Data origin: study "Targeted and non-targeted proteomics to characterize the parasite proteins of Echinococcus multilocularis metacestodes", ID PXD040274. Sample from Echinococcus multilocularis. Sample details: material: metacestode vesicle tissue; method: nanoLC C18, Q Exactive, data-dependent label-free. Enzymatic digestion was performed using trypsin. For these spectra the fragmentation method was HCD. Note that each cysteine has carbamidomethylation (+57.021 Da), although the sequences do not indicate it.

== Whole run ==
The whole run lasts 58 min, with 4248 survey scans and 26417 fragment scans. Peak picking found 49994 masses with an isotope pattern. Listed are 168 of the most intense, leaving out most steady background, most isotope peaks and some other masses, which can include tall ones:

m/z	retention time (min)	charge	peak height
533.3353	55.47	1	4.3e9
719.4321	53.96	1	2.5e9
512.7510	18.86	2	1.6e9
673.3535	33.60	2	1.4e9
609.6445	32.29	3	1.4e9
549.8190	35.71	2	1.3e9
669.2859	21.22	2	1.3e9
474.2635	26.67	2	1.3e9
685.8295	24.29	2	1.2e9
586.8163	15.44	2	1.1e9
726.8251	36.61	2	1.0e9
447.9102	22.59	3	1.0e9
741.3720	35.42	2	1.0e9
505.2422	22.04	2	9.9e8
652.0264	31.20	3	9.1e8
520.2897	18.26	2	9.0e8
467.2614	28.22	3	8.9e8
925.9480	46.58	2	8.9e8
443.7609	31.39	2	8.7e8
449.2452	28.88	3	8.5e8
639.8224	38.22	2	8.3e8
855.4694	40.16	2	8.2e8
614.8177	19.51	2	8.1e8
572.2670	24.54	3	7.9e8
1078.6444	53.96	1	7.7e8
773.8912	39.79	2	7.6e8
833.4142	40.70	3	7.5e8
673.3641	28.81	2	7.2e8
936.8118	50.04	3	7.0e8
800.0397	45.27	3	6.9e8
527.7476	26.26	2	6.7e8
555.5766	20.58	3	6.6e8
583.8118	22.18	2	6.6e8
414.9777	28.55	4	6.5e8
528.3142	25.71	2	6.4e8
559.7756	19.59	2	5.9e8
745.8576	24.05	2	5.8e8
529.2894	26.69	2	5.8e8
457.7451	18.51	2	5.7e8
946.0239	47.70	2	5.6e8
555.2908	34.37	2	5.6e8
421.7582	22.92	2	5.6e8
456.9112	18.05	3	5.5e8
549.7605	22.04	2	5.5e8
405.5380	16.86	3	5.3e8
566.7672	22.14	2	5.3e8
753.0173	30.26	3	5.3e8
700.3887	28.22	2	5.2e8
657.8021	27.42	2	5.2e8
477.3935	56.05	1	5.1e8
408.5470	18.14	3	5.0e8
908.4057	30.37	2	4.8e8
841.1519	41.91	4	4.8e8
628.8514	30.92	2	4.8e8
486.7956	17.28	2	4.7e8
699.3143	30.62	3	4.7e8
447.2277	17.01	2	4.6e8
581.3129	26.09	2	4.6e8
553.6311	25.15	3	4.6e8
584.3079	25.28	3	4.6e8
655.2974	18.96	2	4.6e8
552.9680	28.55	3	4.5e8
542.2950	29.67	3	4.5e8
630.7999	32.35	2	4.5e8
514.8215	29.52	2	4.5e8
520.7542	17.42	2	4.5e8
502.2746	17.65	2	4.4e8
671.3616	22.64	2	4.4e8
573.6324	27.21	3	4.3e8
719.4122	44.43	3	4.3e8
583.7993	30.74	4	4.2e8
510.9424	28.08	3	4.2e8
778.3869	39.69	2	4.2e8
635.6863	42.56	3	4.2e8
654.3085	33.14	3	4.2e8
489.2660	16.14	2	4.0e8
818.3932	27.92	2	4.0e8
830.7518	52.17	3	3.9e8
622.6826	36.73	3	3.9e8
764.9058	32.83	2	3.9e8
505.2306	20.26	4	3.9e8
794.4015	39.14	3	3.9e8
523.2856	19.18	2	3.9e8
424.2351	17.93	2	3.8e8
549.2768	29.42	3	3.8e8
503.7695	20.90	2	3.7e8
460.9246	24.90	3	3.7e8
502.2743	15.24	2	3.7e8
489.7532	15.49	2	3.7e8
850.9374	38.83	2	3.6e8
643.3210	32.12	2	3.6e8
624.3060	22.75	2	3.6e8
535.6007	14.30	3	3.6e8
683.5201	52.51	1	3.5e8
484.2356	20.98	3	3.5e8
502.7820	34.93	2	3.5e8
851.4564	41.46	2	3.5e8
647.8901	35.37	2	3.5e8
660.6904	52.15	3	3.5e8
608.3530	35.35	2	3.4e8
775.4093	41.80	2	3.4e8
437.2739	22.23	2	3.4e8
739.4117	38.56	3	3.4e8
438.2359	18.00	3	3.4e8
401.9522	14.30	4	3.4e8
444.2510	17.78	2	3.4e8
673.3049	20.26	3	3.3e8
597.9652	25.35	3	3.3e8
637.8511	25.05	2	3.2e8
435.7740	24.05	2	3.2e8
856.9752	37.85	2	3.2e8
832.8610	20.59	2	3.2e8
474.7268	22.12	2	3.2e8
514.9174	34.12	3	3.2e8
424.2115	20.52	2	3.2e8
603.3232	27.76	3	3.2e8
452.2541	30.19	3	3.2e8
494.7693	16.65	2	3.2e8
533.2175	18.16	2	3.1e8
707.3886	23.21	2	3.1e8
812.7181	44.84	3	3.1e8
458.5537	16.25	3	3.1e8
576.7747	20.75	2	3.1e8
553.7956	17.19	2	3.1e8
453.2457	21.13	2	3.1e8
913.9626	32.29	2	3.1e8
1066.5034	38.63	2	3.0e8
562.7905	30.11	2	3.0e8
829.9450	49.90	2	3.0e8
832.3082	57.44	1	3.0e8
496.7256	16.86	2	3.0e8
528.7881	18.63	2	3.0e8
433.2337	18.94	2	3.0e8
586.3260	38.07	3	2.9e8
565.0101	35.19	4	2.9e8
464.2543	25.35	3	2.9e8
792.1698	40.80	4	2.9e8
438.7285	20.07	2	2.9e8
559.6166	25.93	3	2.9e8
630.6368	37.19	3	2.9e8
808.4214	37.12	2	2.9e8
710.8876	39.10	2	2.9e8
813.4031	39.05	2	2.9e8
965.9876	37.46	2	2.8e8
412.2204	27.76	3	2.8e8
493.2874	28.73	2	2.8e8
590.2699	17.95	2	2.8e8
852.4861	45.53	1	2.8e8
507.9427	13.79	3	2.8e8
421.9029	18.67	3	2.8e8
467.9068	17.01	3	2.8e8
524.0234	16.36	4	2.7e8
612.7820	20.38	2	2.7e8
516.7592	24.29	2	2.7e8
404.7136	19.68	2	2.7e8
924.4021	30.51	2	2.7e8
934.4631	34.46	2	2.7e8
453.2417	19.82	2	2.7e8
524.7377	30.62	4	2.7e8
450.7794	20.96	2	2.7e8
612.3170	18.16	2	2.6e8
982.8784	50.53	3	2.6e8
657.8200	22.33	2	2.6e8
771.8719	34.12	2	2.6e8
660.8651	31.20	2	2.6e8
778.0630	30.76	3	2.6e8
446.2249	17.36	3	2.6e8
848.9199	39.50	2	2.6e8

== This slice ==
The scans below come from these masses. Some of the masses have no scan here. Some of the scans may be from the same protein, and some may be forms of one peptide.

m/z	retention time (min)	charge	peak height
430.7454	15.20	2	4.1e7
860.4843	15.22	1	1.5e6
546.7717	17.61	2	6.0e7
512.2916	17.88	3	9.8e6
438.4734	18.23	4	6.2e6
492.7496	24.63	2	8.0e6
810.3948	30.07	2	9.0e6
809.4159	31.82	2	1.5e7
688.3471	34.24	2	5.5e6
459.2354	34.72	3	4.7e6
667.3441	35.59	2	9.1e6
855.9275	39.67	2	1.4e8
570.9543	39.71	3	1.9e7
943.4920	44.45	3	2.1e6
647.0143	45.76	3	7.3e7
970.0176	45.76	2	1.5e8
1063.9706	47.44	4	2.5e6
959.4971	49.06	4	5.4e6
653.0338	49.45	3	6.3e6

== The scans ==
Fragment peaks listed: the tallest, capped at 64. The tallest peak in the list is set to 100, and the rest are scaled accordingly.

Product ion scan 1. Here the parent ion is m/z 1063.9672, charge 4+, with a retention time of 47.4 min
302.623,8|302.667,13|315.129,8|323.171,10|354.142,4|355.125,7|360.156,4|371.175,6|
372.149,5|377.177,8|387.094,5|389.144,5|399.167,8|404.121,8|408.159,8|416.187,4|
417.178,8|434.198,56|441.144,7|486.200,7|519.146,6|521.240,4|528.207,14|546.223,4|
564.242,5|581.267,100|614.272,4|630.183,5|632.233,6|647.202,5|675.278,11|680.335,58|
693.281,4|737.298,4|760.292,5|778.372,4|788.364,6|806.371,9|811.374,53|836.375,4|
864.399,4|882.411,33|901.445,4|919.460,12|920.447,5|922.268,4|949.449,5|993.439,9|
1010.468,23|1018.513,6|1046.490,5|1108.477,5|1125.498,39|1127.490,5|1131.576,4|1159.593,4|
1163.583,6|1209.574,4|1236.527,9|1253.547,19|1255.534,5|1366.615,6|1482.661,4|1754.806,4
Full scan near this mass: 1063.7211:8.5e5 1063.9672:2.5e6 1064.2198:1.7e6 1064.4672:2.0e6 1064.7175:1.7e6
ID: EGVMEFLLVNHPLDCPICDQGGECDLQDQAMVFGSDR with an M+1 precursor (confidence 0.70); alternatively EGVMEFLLVNHPLDCPICDQ(+0.98)GGECDLQDQAMVFGSDR (confidence 0.10); alternatively EGVMEFLLVN(+0.98)HPLDCPICDQGGECDLQDQAMVFGSDR (confidence 0.10)
Deamidation and a 13C precursor both add about 1 Da.
From: NADH-ubiquinone oxidoreductase 75 kDa subunit, mitochondrial (EmuJ_001075900, A0A068YLU2)
Explained peaks, assuming the first: y3 = 377.177; y4 = 434.198; y5 = 581.267; y6 = 680.335; y7 = 811.374; y8 = 882.411; y9 = 1010.468; y10 = 1125.498; y11 = 1253.547; b4 = 417.178; b5 = 546.223; b6 = 693.281; b7 = 806.371; b8 = 919.460; b9 = 1018.513; b15 = 1754.806; y3-NH3 = 360.156; y4-H2O = 416.187; y5-NH3 = 564.242; y8-H2O = 864.399; y9-NH3 = 993.439; y10-NH3 = 1108.477; y11-NH3 = 1236.527; b4-H2O = 399.167; b5-H2O = 528.207; b6-H2O = 675.278; b7-H2O = 788.364; b8-H2O = 901.445; a7 = 778.372; int. DQA = 315.129; int. CPI = 371.175; int. QDQ = 372.149; int. LDC = 389.144; int. CDQ = 404.121; int. MEF = 408.159; int. PLDC = 486.200; int. MEFL = 521.240

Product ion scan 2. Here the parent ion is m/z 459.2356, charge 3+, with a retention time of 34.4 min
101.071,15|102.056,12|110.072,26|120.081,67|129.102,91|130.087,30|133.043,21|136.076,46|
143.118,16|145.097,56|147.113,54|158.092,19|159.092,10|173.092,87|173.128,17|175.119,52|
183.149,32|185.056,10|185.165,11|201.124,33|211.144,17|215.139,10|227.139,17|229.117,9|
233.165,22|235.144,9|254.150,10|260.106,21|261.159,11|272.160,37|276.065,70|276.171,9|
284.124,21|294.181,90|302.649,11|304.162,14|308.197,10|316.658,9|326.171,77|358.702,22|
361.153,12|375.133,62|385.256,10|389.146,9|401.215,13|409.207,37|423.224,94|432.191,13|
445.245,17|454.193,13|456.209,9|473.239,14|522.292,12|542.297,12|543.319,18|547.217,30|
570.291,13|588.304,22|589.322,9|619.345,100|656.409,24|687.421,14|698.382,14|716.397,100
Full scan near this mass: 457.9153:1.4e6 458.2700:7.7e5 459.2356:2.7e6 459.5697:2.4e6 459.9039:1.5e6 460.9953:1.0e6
ID: TAVCDIPPIDFK (confidence 0.99)
From: Tubulin beta-3 chain (TUB-3, Q9NFZ5)
Explained peaks: y1 = 147.113; y2 = 294.181; y3 = 409.207; y4 = 522.292; y5 = 619.345; y6 = 716.397; y6^2 = 358.702; b2 = 173.092; b3 = 272.160; b4 = 432.191; b5 = 547.217; y1-H2O = 129.102; y1-NH3 = 130.087; y2-H2O = 276.171; y6-H2O = 698.382; b3-H2O = 254.150; a2 = 145.097; int. IP-CO = 183.149; int. DI-CO = 201.124; int. IP = 211.144; int. DI = 229.117; int. VC = 260.106; int. CD = 276.065; int. IPP = 308.197; int. DIP = 326.171; int. VCD = 375.133; int. CDI = 389.146; int. DIPP = 423.224; int. PIDF = 473.239; int. PPIDF = 570.291; F immonium = 120.081; C(cam) immonium = 133.043

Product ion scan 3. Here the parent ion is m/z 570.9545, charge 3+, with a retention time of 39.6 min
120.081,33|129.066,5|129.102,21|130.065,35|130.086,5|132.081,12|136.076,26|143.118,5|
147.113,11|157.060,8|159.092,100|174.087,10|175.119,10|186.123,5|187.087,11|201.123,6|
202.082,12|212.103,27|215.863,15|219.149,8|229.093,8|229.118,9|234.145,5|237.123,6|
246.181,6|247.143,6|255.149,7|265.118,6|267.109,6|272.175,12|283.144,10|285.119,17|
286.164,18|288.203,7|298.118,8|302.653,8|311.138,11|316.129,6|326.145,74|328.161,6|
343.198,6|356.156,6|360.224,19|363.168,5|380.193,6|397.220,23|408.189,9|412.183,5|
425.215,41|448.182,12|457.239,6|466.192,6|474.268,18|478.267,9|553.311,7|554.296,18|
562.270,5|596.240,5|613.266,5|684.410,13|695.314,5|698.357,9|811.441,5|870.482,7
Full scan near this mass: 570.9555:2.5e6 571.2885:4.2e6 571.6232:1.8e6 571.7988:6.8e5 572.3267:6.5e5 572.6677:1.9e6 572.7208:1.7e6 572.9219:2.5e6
ID: NSTYFVEWIPNNVK (confidence 0.99)
From: Tubulin beta-3 chain (TUB-3, Q9NFZ5)
Explained peaks: y1 = 147.113; y2 = 246.181; y3 = 360.224; y4 = 474.268; y5^2 = 286.164; y6 = 684.410; y7 = 870.482; b2 = 202.082; b4 = 466.192; b5 = 613.266; y1-H2O = 129.102; y1-NH3 = 130.086; y3-NH3 = 343.198; y4-NH3 = 457.239; y5-NH3 = 554.296; b3-H2O = 285.119; b4-H2O = 448.182; b5-NH3 = 596.240; a2 = 174.087; int. VE-CO = 201.123; int. PN = 212.103; int. FV-CO = 219.149; int. NN = 229.093; int. VE = 229.118; int. TY-CO = 237.123; int. FV = 247.143; int. TY = 265.118; int. YF-CO = 283.144; int. EW-H2O = 298.118; int. YF = 311.138; int. EW = 316.129; int. PNN = 326.145; int. NNV = 328.161; int. PNNV = 425.215; int. FVEW = 562.270; F immonium = 120.081; Y immonium = 136.076; W immonium = 159.092

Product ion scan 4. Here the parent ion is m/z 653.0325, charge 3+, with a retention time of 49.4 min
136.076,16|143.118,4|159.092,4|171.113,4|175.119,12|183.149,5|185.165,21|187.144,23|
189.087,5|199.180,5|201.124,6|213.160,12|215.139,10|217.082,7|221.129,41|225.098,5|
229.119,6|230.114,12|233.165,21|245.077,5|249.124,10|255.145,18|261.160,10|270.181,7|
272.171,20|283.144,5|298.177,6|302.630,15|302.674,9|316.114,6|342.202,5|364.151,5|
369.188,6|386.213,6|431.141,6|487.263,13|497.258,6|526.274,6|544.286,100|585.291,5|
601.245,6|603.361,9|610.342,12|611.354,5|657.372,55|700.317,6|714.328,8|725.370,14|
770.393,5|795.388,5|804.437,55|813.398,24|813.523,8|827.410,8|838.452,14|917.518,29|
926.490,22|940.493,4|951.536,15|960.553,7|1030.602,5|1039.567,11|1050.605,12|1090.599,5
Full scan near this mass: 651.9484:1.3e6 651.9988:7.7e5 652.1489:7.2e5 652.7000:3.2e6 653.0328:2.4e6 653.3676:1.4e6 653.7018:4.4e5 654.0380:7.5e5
ID: IVGIDEADLILFIGTNPR with an M+1 precursor (confidence 0.99)
From: NADH-ubiquinone oxidoreductase 75 kDa subunit, mitochondrial (EmuJ_001075900, A0A068YLU2)
Explained peaks: y1 = 175.119; y2 = 272.171; y3 = 386.213; y4 = 487.263; y5 = 544.286; y6 = 657.372; y7 = 804.437; y8 = 917.518; y9 = 1030.602; b2 = 213.160; b3 = 270.181; b8 = 813.398; b9 = 926.490; b10 = 1039.567; y2-NH3 = 255.145; y3-NH3 = 369.188; y5-H2O = 526.274; b8-H2O = 795.388; a2 = 185.165; int. GI-CO = 143.118; int. GI = 171.113; int. ID-CO = 201.124; int. DE-CO = 217.082; int. ID = 229.119; int. LF-CO = 233.165; int. DE = 245.077; int. LF = 261.160; int. DEA = 316.114; int. DLI = 342.202; int. DEAD = 431.141

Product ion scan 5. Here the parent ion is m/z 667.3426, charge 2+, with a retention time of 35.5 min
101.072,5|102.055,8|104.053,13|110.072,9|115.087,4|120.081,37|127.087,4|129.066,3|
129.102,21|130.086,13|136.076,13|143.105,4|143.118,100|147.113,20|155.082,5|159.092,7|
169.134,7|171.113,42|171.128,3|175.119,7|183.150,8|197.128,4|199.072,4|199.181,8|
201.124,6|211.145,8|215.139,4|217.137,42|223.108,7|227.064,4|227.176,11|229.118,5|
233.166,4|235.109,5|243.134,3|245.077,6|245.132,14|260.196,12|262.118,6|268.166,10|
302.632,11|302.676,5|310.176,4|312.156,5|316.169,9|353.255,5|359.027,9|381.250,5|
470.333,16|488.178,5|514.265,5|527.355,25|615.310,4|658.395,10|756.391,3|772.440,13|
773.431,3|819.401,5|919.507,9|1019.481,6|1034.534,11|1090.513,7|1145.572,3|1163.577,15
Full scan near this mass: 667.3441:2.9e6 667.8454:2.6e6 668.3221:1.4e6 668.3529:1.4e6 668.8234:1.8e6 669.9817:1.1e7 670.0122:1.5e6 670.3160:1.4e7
ID: AVEDFNMGPLIK (confidence 0.99)
From: NADH-ubiquinone oxidoreductase 75 kDa subunit, mitochondrial (EmuJ_001075900, A0A068YLU2)
Explained peaks: y1 = 147.113; y2 = 260.196; y4 = 470.333; y5 = 527.355; y6 = 658.395; y7 = 772.440; y8 = 919.507; y9 = 1034.534; y10 = 1163.577; b2 = 171.113; y1-H2O = 129.102; y1-NH3 = 130.086; y10-H2O = 1145.572; a2 = 143.118; int. GP-CO = 127.087; int. GP = 155.082; int. PL-CO = 183.150; int. LI-CO = 199.181; int. VE-CO = 201.124; int. PL = 211.145; int. ED-H2O = 227.064; int. LI = 227.176; int. VE = 229.118; int. ED = 245.077; int. FN = 262.118; int. GPL = 268.166; int. GPLI = 381.250; E immonium = 102.055; M immonium = 104.053; F immonium = 120.081

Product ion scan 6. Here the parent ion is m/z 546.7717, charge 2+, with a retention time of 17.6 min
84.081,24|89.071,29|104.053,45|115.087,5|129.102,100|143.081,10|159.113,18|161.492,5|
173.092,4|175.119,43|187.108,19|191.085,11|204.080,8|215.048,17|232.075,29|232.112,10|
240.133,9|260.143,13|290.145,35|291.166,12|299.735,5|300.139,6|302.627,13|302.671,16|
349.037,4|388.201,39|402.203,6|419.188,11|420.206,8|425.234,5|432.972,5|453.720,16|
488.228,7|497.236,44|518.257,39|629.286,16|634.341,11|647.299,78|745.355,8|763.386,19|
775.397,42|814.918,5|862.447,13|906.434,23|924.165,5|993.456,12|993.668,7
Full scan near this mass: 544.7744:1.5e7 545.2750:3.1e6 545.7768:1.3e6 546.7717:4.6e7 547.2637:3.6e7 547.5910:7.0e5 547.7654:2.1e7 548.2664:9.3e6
ID: VSMKEVEDR (confidence 0.99)
From: Tubulin beta-3 chain (TUB-3, Q9NFZ5)
Explained peaks: y1 = 175.119; y2 = 290.145; y3 = 419.188; y4 = 518.257; y5 = 647.299; y6 = 775.397; y6^2 = 388.201; y7 = 906.434; y7^2 = 453.720; y8^2 = 497.236; b2 = 187.108; b7^2 = 402.203; y5-H2O = 629.286; y8-H2O^2 = 488.228; b3-H2O = 300.139; a2 = 159.113; int. MK = 260.143; K-NH3 immonium = 84.081; M immonium = 104.053

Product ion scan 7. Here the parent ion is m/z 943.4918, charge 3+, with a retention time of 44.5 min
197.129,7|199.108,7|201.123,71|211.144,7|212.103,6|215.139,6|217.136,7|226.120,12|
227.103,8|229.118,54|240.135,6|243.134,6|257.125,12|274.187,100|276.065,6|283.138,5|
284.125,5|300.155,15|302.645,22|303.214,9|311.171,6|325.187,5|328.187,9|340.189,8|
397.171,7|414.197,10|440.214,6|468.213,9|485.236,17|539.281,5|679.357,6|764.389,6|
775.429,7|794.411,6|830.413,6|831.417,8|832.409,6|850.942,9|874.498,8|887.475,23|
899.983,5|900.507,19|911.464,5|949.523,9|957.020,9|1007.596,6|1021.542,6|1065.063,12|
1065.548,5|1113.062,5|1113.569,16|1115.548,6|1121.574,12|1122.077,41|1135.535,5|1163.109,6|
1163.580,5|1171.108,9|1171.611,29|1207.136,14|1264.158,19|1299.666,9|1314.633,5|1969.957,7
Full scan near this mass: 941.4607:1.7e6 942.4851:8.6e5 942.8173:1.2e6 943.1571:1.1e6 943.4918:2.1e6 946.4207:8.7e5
ID: DLANAVNSELVLTEEN(+0.98)FPPNRIDVR with an M+2 precursor (confidence 0.70); alternatively DLANAVNSELVLTEENFPPN(+0.98)RIDVR with an M+2 precursor (confidence 0.15)
From: NADH-ubiquinone oxidoreductase 75 kDa subunit, mitochondrial (EmuJ_001075900, A0A068YLU2)
Explained peaks, assuming the first: y2 = 274.187; y11^2 = 679.357; y13^2 = 794.411; y14^2 = 850.942; y16^2 = 957.020; y17^2 = 1021.542; y18^2 = 1065.063; y19^2 = 1122.077; y20^2 = 1171.611; y21^2 = 1207.136; y22^2 = 1264.158; y23^2 = 1299.666; b2 = 229.118; b3 = 300.155; b4 = 414.197; b5 = 485.236; y8-NH3 = 949.523; y19-H2O^2 = 1113.062; y19-NH3^2 = 1113.569; y20-NH3^2 = 1163.109; b4-NH3 = 397.171; b5-NH3 = 468.213; a2 = 201.123; int. LT-H2O = 197.129; int. PN = 212.103; int. LT = 215.139; int. EL = 243.134; int. ANA = 257.125; int. IDV = 328.187

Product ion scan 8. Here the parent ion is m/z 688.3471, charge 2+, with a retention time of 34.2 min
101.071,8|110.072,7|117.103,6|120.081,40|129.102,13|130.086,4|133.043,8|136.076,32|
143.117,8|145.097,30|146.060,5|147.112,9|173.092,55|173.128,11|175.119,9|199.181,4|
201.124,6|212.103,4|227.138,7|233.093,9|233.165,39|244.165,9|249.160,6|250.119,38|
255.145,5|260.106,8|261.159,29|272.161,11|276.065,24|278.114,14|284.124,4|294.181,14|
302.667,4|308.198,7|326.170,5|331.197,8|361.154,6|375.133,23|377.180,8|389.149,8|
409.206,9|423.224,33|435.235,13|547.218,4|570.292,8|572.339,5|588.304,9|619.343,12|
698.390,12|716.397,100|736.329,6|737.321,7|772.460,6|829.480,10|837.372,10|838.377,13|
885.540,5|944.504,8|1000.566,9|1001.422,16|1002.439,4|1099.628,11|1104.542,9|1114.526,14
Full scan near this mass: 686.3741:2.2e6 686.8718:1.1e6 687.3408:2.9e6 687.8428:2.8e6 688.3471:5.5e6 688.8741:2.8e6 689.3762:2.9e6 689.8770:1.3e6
The same neutral mass as scan 2, at another charge and at about the same time. Shared peaks include that scan's b2, b3, b5, y1, y2, y3, y5 and y6.
ID: TAVCDIPPIDFK (confidence 0.99)
From: Tubulin beta-3 chain (TUB-3, Q9NFZ5)
Explained peaks: y1 = 147.112; y2 = 294.181; y3 = 409.206; y5 = 619.343; y6 = 716.397; y7 = 829.480; y8 = 944.504; y9 = 1104.542; b2 = 173.092; b3 = 272.161; b5 = 547.218; y1-H2O = 129.102; y1-NH3 = 130.086; y6-H2O = 698.390; a2 = 145.097; a3 = 244.165; int. IPP = 308.198; int. DIP = 326.170; int. VCD = 375.133; int. CDI = 389.149; int. DIPP = 423.224; int. PPIDF = 570.292; F immonium = 120.081; C(cam) immonium = 133.043

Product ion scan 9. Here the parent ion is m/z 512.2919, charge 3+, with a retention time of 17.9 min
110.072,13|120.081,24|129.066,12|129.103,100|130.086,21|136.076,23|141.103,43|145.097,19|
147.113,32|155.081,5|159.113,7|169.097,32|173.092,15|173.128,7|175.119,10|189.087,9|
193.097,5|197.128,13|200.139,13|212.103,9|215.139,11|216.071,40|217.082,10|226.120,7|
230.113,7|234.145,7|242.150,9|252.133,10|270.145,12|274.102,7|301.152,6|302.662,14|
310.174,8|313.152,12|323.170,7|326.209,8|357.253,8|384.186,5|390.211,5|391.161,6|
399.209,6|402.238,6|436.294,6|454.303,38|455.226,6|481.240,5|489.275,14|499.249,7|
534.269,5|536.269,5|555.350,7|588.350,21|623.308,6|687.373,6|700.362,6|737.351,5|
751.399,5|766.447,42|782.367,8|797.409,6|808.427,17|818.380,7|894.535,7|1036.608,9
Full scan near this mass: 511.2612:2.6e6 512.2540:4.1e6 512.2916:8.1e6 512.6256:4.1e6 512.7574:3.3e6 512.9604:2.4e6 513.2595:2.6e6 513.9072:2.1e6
ID: PATASAAAKPNTPPLK (confidence 0.99)
From: NADH-ubiquinone oxidoreductase 75 kDa subunit, mitochondrial (EmuJ_001075900, A0A068YLU2)
Explained peaks: y1 = 147.113; y3 = 357.253; y4 = 454.303; y5 = 555.350; y7 = 766.447; y8 = 894.535; y10 = 1036.608; b2 = 169.097; b3 = 270.145; b6 = 499.249; y1-H2O = 129.103; y1-NH3 = 130.086; y4-H2O = 436.294; b3-H2O = 252.133; b4-H2O = 323.170; b6-H2O = 481.240; b8-H2O = 623.308; b9-H2O = 751.399; a2 = 141.103; a3 = 242.150; int. ASA-H2O = 212.103; int. ASA = 230.113; int. ASAA = 301.152; int. PNT = 313.152

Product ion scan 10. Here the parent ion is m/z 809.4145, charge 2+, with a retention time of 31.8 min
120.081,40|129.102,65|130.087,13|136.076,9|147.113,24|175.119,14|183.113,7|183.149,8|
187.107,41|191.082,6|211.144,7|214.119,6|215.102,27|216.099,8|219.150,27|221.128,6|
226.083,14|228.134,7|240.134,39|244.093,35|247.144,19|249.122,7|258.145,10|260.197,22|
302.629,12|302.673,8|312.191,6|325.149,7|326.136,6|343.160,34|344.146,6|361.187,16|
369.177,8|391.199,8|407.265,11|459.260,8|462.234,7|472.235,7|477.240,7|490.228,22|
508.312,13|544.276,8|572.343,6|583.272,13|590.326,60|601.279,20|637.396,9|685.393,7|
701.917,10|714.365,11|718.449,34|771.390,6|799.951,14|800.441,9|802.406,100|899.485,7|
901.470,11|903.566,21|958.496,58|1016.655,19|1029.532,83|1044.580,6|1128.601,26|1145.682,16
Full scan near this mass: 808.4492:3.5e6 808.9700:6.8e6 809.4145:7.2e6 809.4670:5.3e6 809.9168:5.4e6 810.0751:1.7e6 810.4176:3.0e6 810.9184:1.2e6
ID: FVNEVAGVPDLGTSGR (confidence 0.99)
From: NADH-ubiquinone oxidoreductase 75 kDa subunit, mitochondrial (EmuJ_001075900, A0A068YLU2)
Explained peaks: y1 = 175.119; y5 = 477.240; y6 = 590.326; y8 = 802.406; y9 = 901.470; y10 = 958.496; y11 = 1029.532; y12 = 1128.601; b2 = 247.144; b3 = 361.187; b4 = 490.228; a2 = 219.150; a4 = 462.234; int. VN = 214.119; int. NE-CO = 216.099; int. NE-H2O = 226.083; int. VAG = 228.134; int. NE = 244.093; int. VNE-H2O = 325.149; int. VNE = 343.160; int. GVPD = 369.177; F immonium = 120.081
Probably co-isolated: DVEKELGKPITFLK (2+), giving y1 = 147.113; b2 = 215.102; y2 = 260.197; b3 = 344.146; y3 = 407.265; y4 = 508.312; b5 = 601.279; b6 = 714.365; y6 = 718.449; b7 = 771.390; b8 = 899.485; y8 = 903.566; y9 = 1016.655

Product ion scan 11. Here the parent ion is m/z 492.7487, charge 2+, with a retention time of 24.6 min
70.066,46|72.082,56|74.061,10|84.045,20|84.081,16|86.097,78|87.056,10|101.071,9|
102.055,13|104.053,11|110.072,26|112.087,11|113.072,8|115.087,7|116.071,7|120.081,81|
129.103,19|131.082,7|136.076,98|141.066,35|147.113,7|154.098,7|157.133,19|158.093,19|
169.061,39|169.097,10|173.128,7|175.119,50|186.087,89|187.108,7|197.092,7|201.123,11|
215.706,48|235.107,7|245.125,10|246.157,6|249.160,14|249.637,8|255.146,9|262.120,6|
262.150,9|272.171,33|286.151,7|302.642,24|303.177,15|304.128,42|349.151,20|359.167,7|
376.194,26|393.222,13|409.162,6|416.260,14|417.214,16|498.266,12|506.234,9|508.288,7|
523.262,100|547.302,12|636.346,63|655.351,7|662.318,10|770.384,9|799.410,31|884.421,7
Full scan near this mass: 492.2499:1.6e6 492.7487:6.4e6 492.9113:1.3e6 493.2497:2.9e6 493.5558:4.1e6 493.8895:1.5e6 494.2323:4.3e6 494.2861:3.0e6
ID: ANYLFNSR (confidence 0.99)
From: NADH-ubiquinone oxidoreductase 75 kDa subunit, mitochondrial (EmuJ_001075900, A0A068YLU2)
Explained peaks: y1 = 175.119; y2 = 262.150; y3 = 376.194; y4 = 523.262; y5 = 636.346; y6 = 799.410; b2 = 186.087; b3 = 349.151; y2-NH3 = 245.125; y3-NH3 = 359.167; y4-NH3 = 506.234; b2-NH3 = 169.061; a2 = 158.093; int. FN = 262.120; L/I immonium = 86.097; N immonium = 87.056; R-NH3 immonium = 112.087; F immonium = 120.081; Y immonium = 136.076

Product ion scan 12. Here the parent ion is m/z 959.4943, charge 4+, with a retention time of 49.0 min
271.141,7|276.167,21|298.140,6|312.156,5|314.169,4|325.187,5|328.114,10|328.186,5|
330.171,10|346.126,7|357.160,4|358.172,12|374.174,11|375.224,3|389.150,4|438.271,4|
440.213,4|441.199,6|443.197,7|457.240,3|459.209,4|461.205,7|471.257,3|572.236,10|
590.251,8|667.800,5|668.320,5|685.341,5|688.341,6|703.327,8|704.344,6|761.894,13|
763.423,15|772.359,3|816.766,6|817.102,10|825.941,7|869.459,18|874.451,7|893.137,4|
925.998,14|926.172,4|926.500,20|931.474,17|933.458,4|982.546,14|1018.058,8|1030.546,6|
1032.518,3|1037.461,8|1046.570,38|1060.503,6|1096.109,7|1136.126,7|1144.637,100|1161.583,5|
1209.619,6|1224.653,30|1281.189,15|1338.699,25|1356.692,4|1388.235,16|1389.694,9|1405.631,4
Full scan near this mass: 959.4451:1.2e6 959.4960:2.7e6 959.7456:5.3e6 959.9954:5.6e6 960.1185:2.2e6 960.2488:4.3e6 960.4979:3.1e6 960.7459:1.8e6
ID: MIESELSGNVVDLCPVGALLSKPYSFIARPWETR (confidence 0.99)
From: NADH-ubiquinone oxidoreductase 75 kDa subunit, mitochondrial (EmuJ_001075900, A0A068YLU2)
Explained peaks: y2 = 276.167; y5 = 688.341; y12^2 = 761.894; y13^2 = 825.941; y14^2 = 869.459; y15^2 = 925.998; y16^2 = 982.546; y17^2 = 1018.058; y18^2 = 1046.570; y19^2 = 1096.109; y20^2 = 1144.637; y20^3 = 763.423; y21^2 = 1224.653; y21^3 = 816.766; y22^2 = 1281.189; y23^2 = 1338.699; y24^2 = 1388.235; b3 = 374.174; b4 = 461.205; b5 = 590.251; b6 = 703.327; b10 = 1060.503; y20-NH3^2 = 1136.126; b4-H2O = 443.197; b5-H2O = 572.236; b7-H2O = 772.359; int. GNV = 271.141; int. VVD = 314.169; int. PVGA = 325.187; int. ESE-H2O = 328.114; int. VDL = 328.186; int. ESE = 346.126; int. CPV = 357.160; int. SGNV = 358.172; int. DLC = 389.150; int. PVGAL = 438.271; int. IESE = 459.209; y21^3 13C = 817.102; y15^2 13C = 926.500

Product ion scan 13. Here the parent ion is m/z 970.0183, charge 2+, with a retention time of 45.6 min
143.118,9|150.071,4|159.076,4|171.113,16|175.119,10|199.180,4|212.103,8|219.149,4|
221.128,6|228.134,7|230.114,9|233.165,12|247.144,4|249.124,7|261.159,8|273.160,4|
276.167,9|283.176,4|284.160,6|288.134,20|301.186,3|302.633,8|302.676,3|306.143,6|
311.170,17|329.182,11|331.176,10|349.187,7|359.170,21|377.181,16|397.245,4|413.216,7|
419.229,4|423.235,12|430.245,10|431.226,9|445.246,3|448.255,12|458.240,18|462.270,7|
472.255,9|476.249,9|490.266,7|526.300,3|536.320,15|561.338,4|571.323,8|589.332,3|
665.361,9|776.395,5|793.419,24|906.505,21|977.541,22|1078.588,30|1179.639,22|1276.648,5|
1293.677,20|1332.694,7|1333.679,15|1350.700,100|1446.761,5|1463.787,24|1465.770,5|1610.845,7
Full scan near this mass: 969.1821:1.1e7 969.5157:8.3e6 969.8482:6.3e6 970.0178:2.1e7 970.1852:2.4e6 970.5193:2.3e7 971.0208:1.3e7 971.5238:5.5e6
ID: VAGTFIGNTTAIQELFTR (confidence 0.99)
From: Tubulin beta-3 chain (TUB-3, Q9NFZ5)
Explained peaks: y1 = 175.119; y2 = 276.167; y3 = 423.235; y4 = 536.320; y5 = 665.361; y6 = 793.419; y7 = 906.505; y8 = 977.541; y9 = 1078.588; y10 = 1179.639; y11 = 1293.677; y12 = 1350.700; y13 = 1463.787; y14 = 1610.845; b2 = 171.113; b3 = 228.134; b4 = 329.182; b5 = 476.249; b6 = 589.332; y6-NH3 = 776.395; y11-NH3 = 1276.648; y12-H2O = 1332.694; y12-NH3 = 1333.679; y13-NH3 = 1446.761; b4-H2O = 311.170; b5-H2O = 458.240; b6-H2O = 571.323; a2 = 143.118; a4 = 301.186; a5 = 448.255; a6 = 561.338; int. GT = 159.076; int. AGT-H2O = 212.103; int. TF-CO = 221.128; int. AGT = 230.114; int. FI-CO = 233.165; int. TF = 249.124; int. FI = 261.159; int. GTF-H2O = 288.134; int. GTF = 306.143; int. AGTF = 377.181; int. GTFI = 419.229

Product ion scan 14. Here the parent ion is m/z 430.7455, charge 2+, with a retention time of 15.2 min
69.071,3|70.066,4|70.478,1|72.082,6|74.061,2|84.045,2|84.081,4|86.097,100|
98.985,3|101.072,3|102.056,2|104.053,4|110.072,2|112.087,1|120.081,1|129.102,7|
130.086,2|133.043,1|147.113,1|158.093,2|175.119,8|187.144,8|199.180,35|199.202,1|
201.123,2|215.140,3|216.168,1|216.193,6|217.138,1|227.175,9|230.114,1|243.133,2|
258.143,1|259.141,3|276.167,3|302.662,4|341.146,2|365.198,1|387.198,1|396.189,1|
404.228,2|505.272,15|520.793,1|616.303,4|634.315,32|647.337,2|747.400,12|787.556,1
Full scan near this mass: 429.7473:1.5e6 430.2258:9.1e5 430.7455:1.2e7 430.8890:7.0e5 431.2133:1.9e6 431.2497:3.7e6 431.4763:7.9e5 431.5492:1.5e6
ID: ILETQTR (confidence 0.99)
From: Tubulin beta-3 chain (TUB-3, Q9NFZ5)
Explained peaks: y1 = 175.119; y2 = 276.167; y3 = 404.228; y4 = 505.272; y5 = 634.315; y6 = 747.400; b2 = 227.175; y1-NH3 = 158.093; y2-NH3 = 259.141; y3-NH3 = 387.198; y5-H2O = 616.303; y6-H2O^2 = 365.198; a2 = 199.180; int. LE-CO = 215.140; int. TQ = 230.114; int. LE = 243.133; T immonium = 74.061; E-H2O immonium = 84.045; L/I immonium = 86.097; Q immonium = 101.072; E immonium = 102.056; R-NH3 immonium = 112.087

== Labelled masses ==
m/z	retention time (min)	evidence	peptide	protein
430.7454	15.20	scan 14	ILETQTR	TUB-3
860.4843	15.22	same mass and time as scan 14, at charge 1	ILETQTR	TUB-3
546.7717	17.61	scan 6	VSMKEVEDR	TUB-3
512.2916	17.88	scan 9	PATASAAAKPNTPPLK	NADH-ubiquinone oxidoreductase 75 kDa subunit, mitochondrial (A0A068YLU2)
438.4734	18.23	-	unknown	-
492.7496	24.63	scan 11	ANYLFNSR	NADH-ubiquinone oxidoreductase 75 kDa subunit, mitochondrial (A0A068YLU2)
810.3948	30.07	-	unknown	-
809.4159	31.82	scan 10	FVNEVAGVPDLGTSGR	NADH-ubiquinone oxidoreductase 75 kDa subunit, mitochondrial (A0A068YLU2)
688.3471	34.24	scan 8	TAVCDIPPIDFK	TUB-3
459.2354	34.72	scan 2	TAVCDIPPIDFK	TUB-3
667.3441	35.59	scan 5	AVEDFNMGPLIK	NADH-ubiquinone oxidoreductase 75 kDa subunit, mitochondrial (A0A068YLU2)
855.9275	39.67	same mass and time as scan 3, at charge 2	NSTYFVEWIPNNVK	TUB-3
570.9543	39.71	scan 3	NSTYFVEWIPNNVK	TUB-3
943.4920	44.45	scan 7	DLANAVNSELVLTEEN(+0.98)FPPNRIDVR with an M+2 precursor (uncertain)	NADH-ubiquinone oxidoreductase 75 kDa subunit, mitochondrial (A0A068YLU2)
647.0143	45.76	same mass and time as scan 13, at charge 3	VAGTFIGNTTAIQELFTR	TUB-3
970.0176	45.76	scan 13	VAGTFIGNTTAIQELFTR	TUB-3
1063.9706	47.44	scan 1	EGVMEFLLVNHPLDCPICDQGGECDLQDQAMVFGSDR with an M+1 precursor (uncertain)	NADH-ubiquinone oxidoreductase 75 kDa subunit, mitochondrial (A0A068YLU2)
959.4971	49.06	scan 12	MIESELSGNVVDLCPVGALLSKPYSFIARPWETR	NADH-ubiquinone oxidoreductase 75 kDa subunit, mitochondrial (A0A068YLU2)
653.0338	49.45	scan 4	IVGIDEADLILFIGTNPR with an M+1 precursor	NADH-ubiquinone oxidoreductase 75 kDa subunit, mitochondrial (A0A068YLU2)

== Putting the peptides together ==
- Scans 1, 4, 5, 7, 9, 10, 11 and 12: 8 peptides of NADH-ubiquinone oxidoreductase 75 kDa subunit, mitochondrial (EmuJ_001075900, A0A068YLU2). These scans cover residues 34-49, 137-173, 186-197, 212-227, 240-273 and 392-442 of its 766 residues.
- Scans 2, 3, 6, 8, 13 and 14: 5 peptides of Tubulin beta-3 chain (TUB-3, Q9NFZ5). These scans cover residues 321-380 of its 443 residues.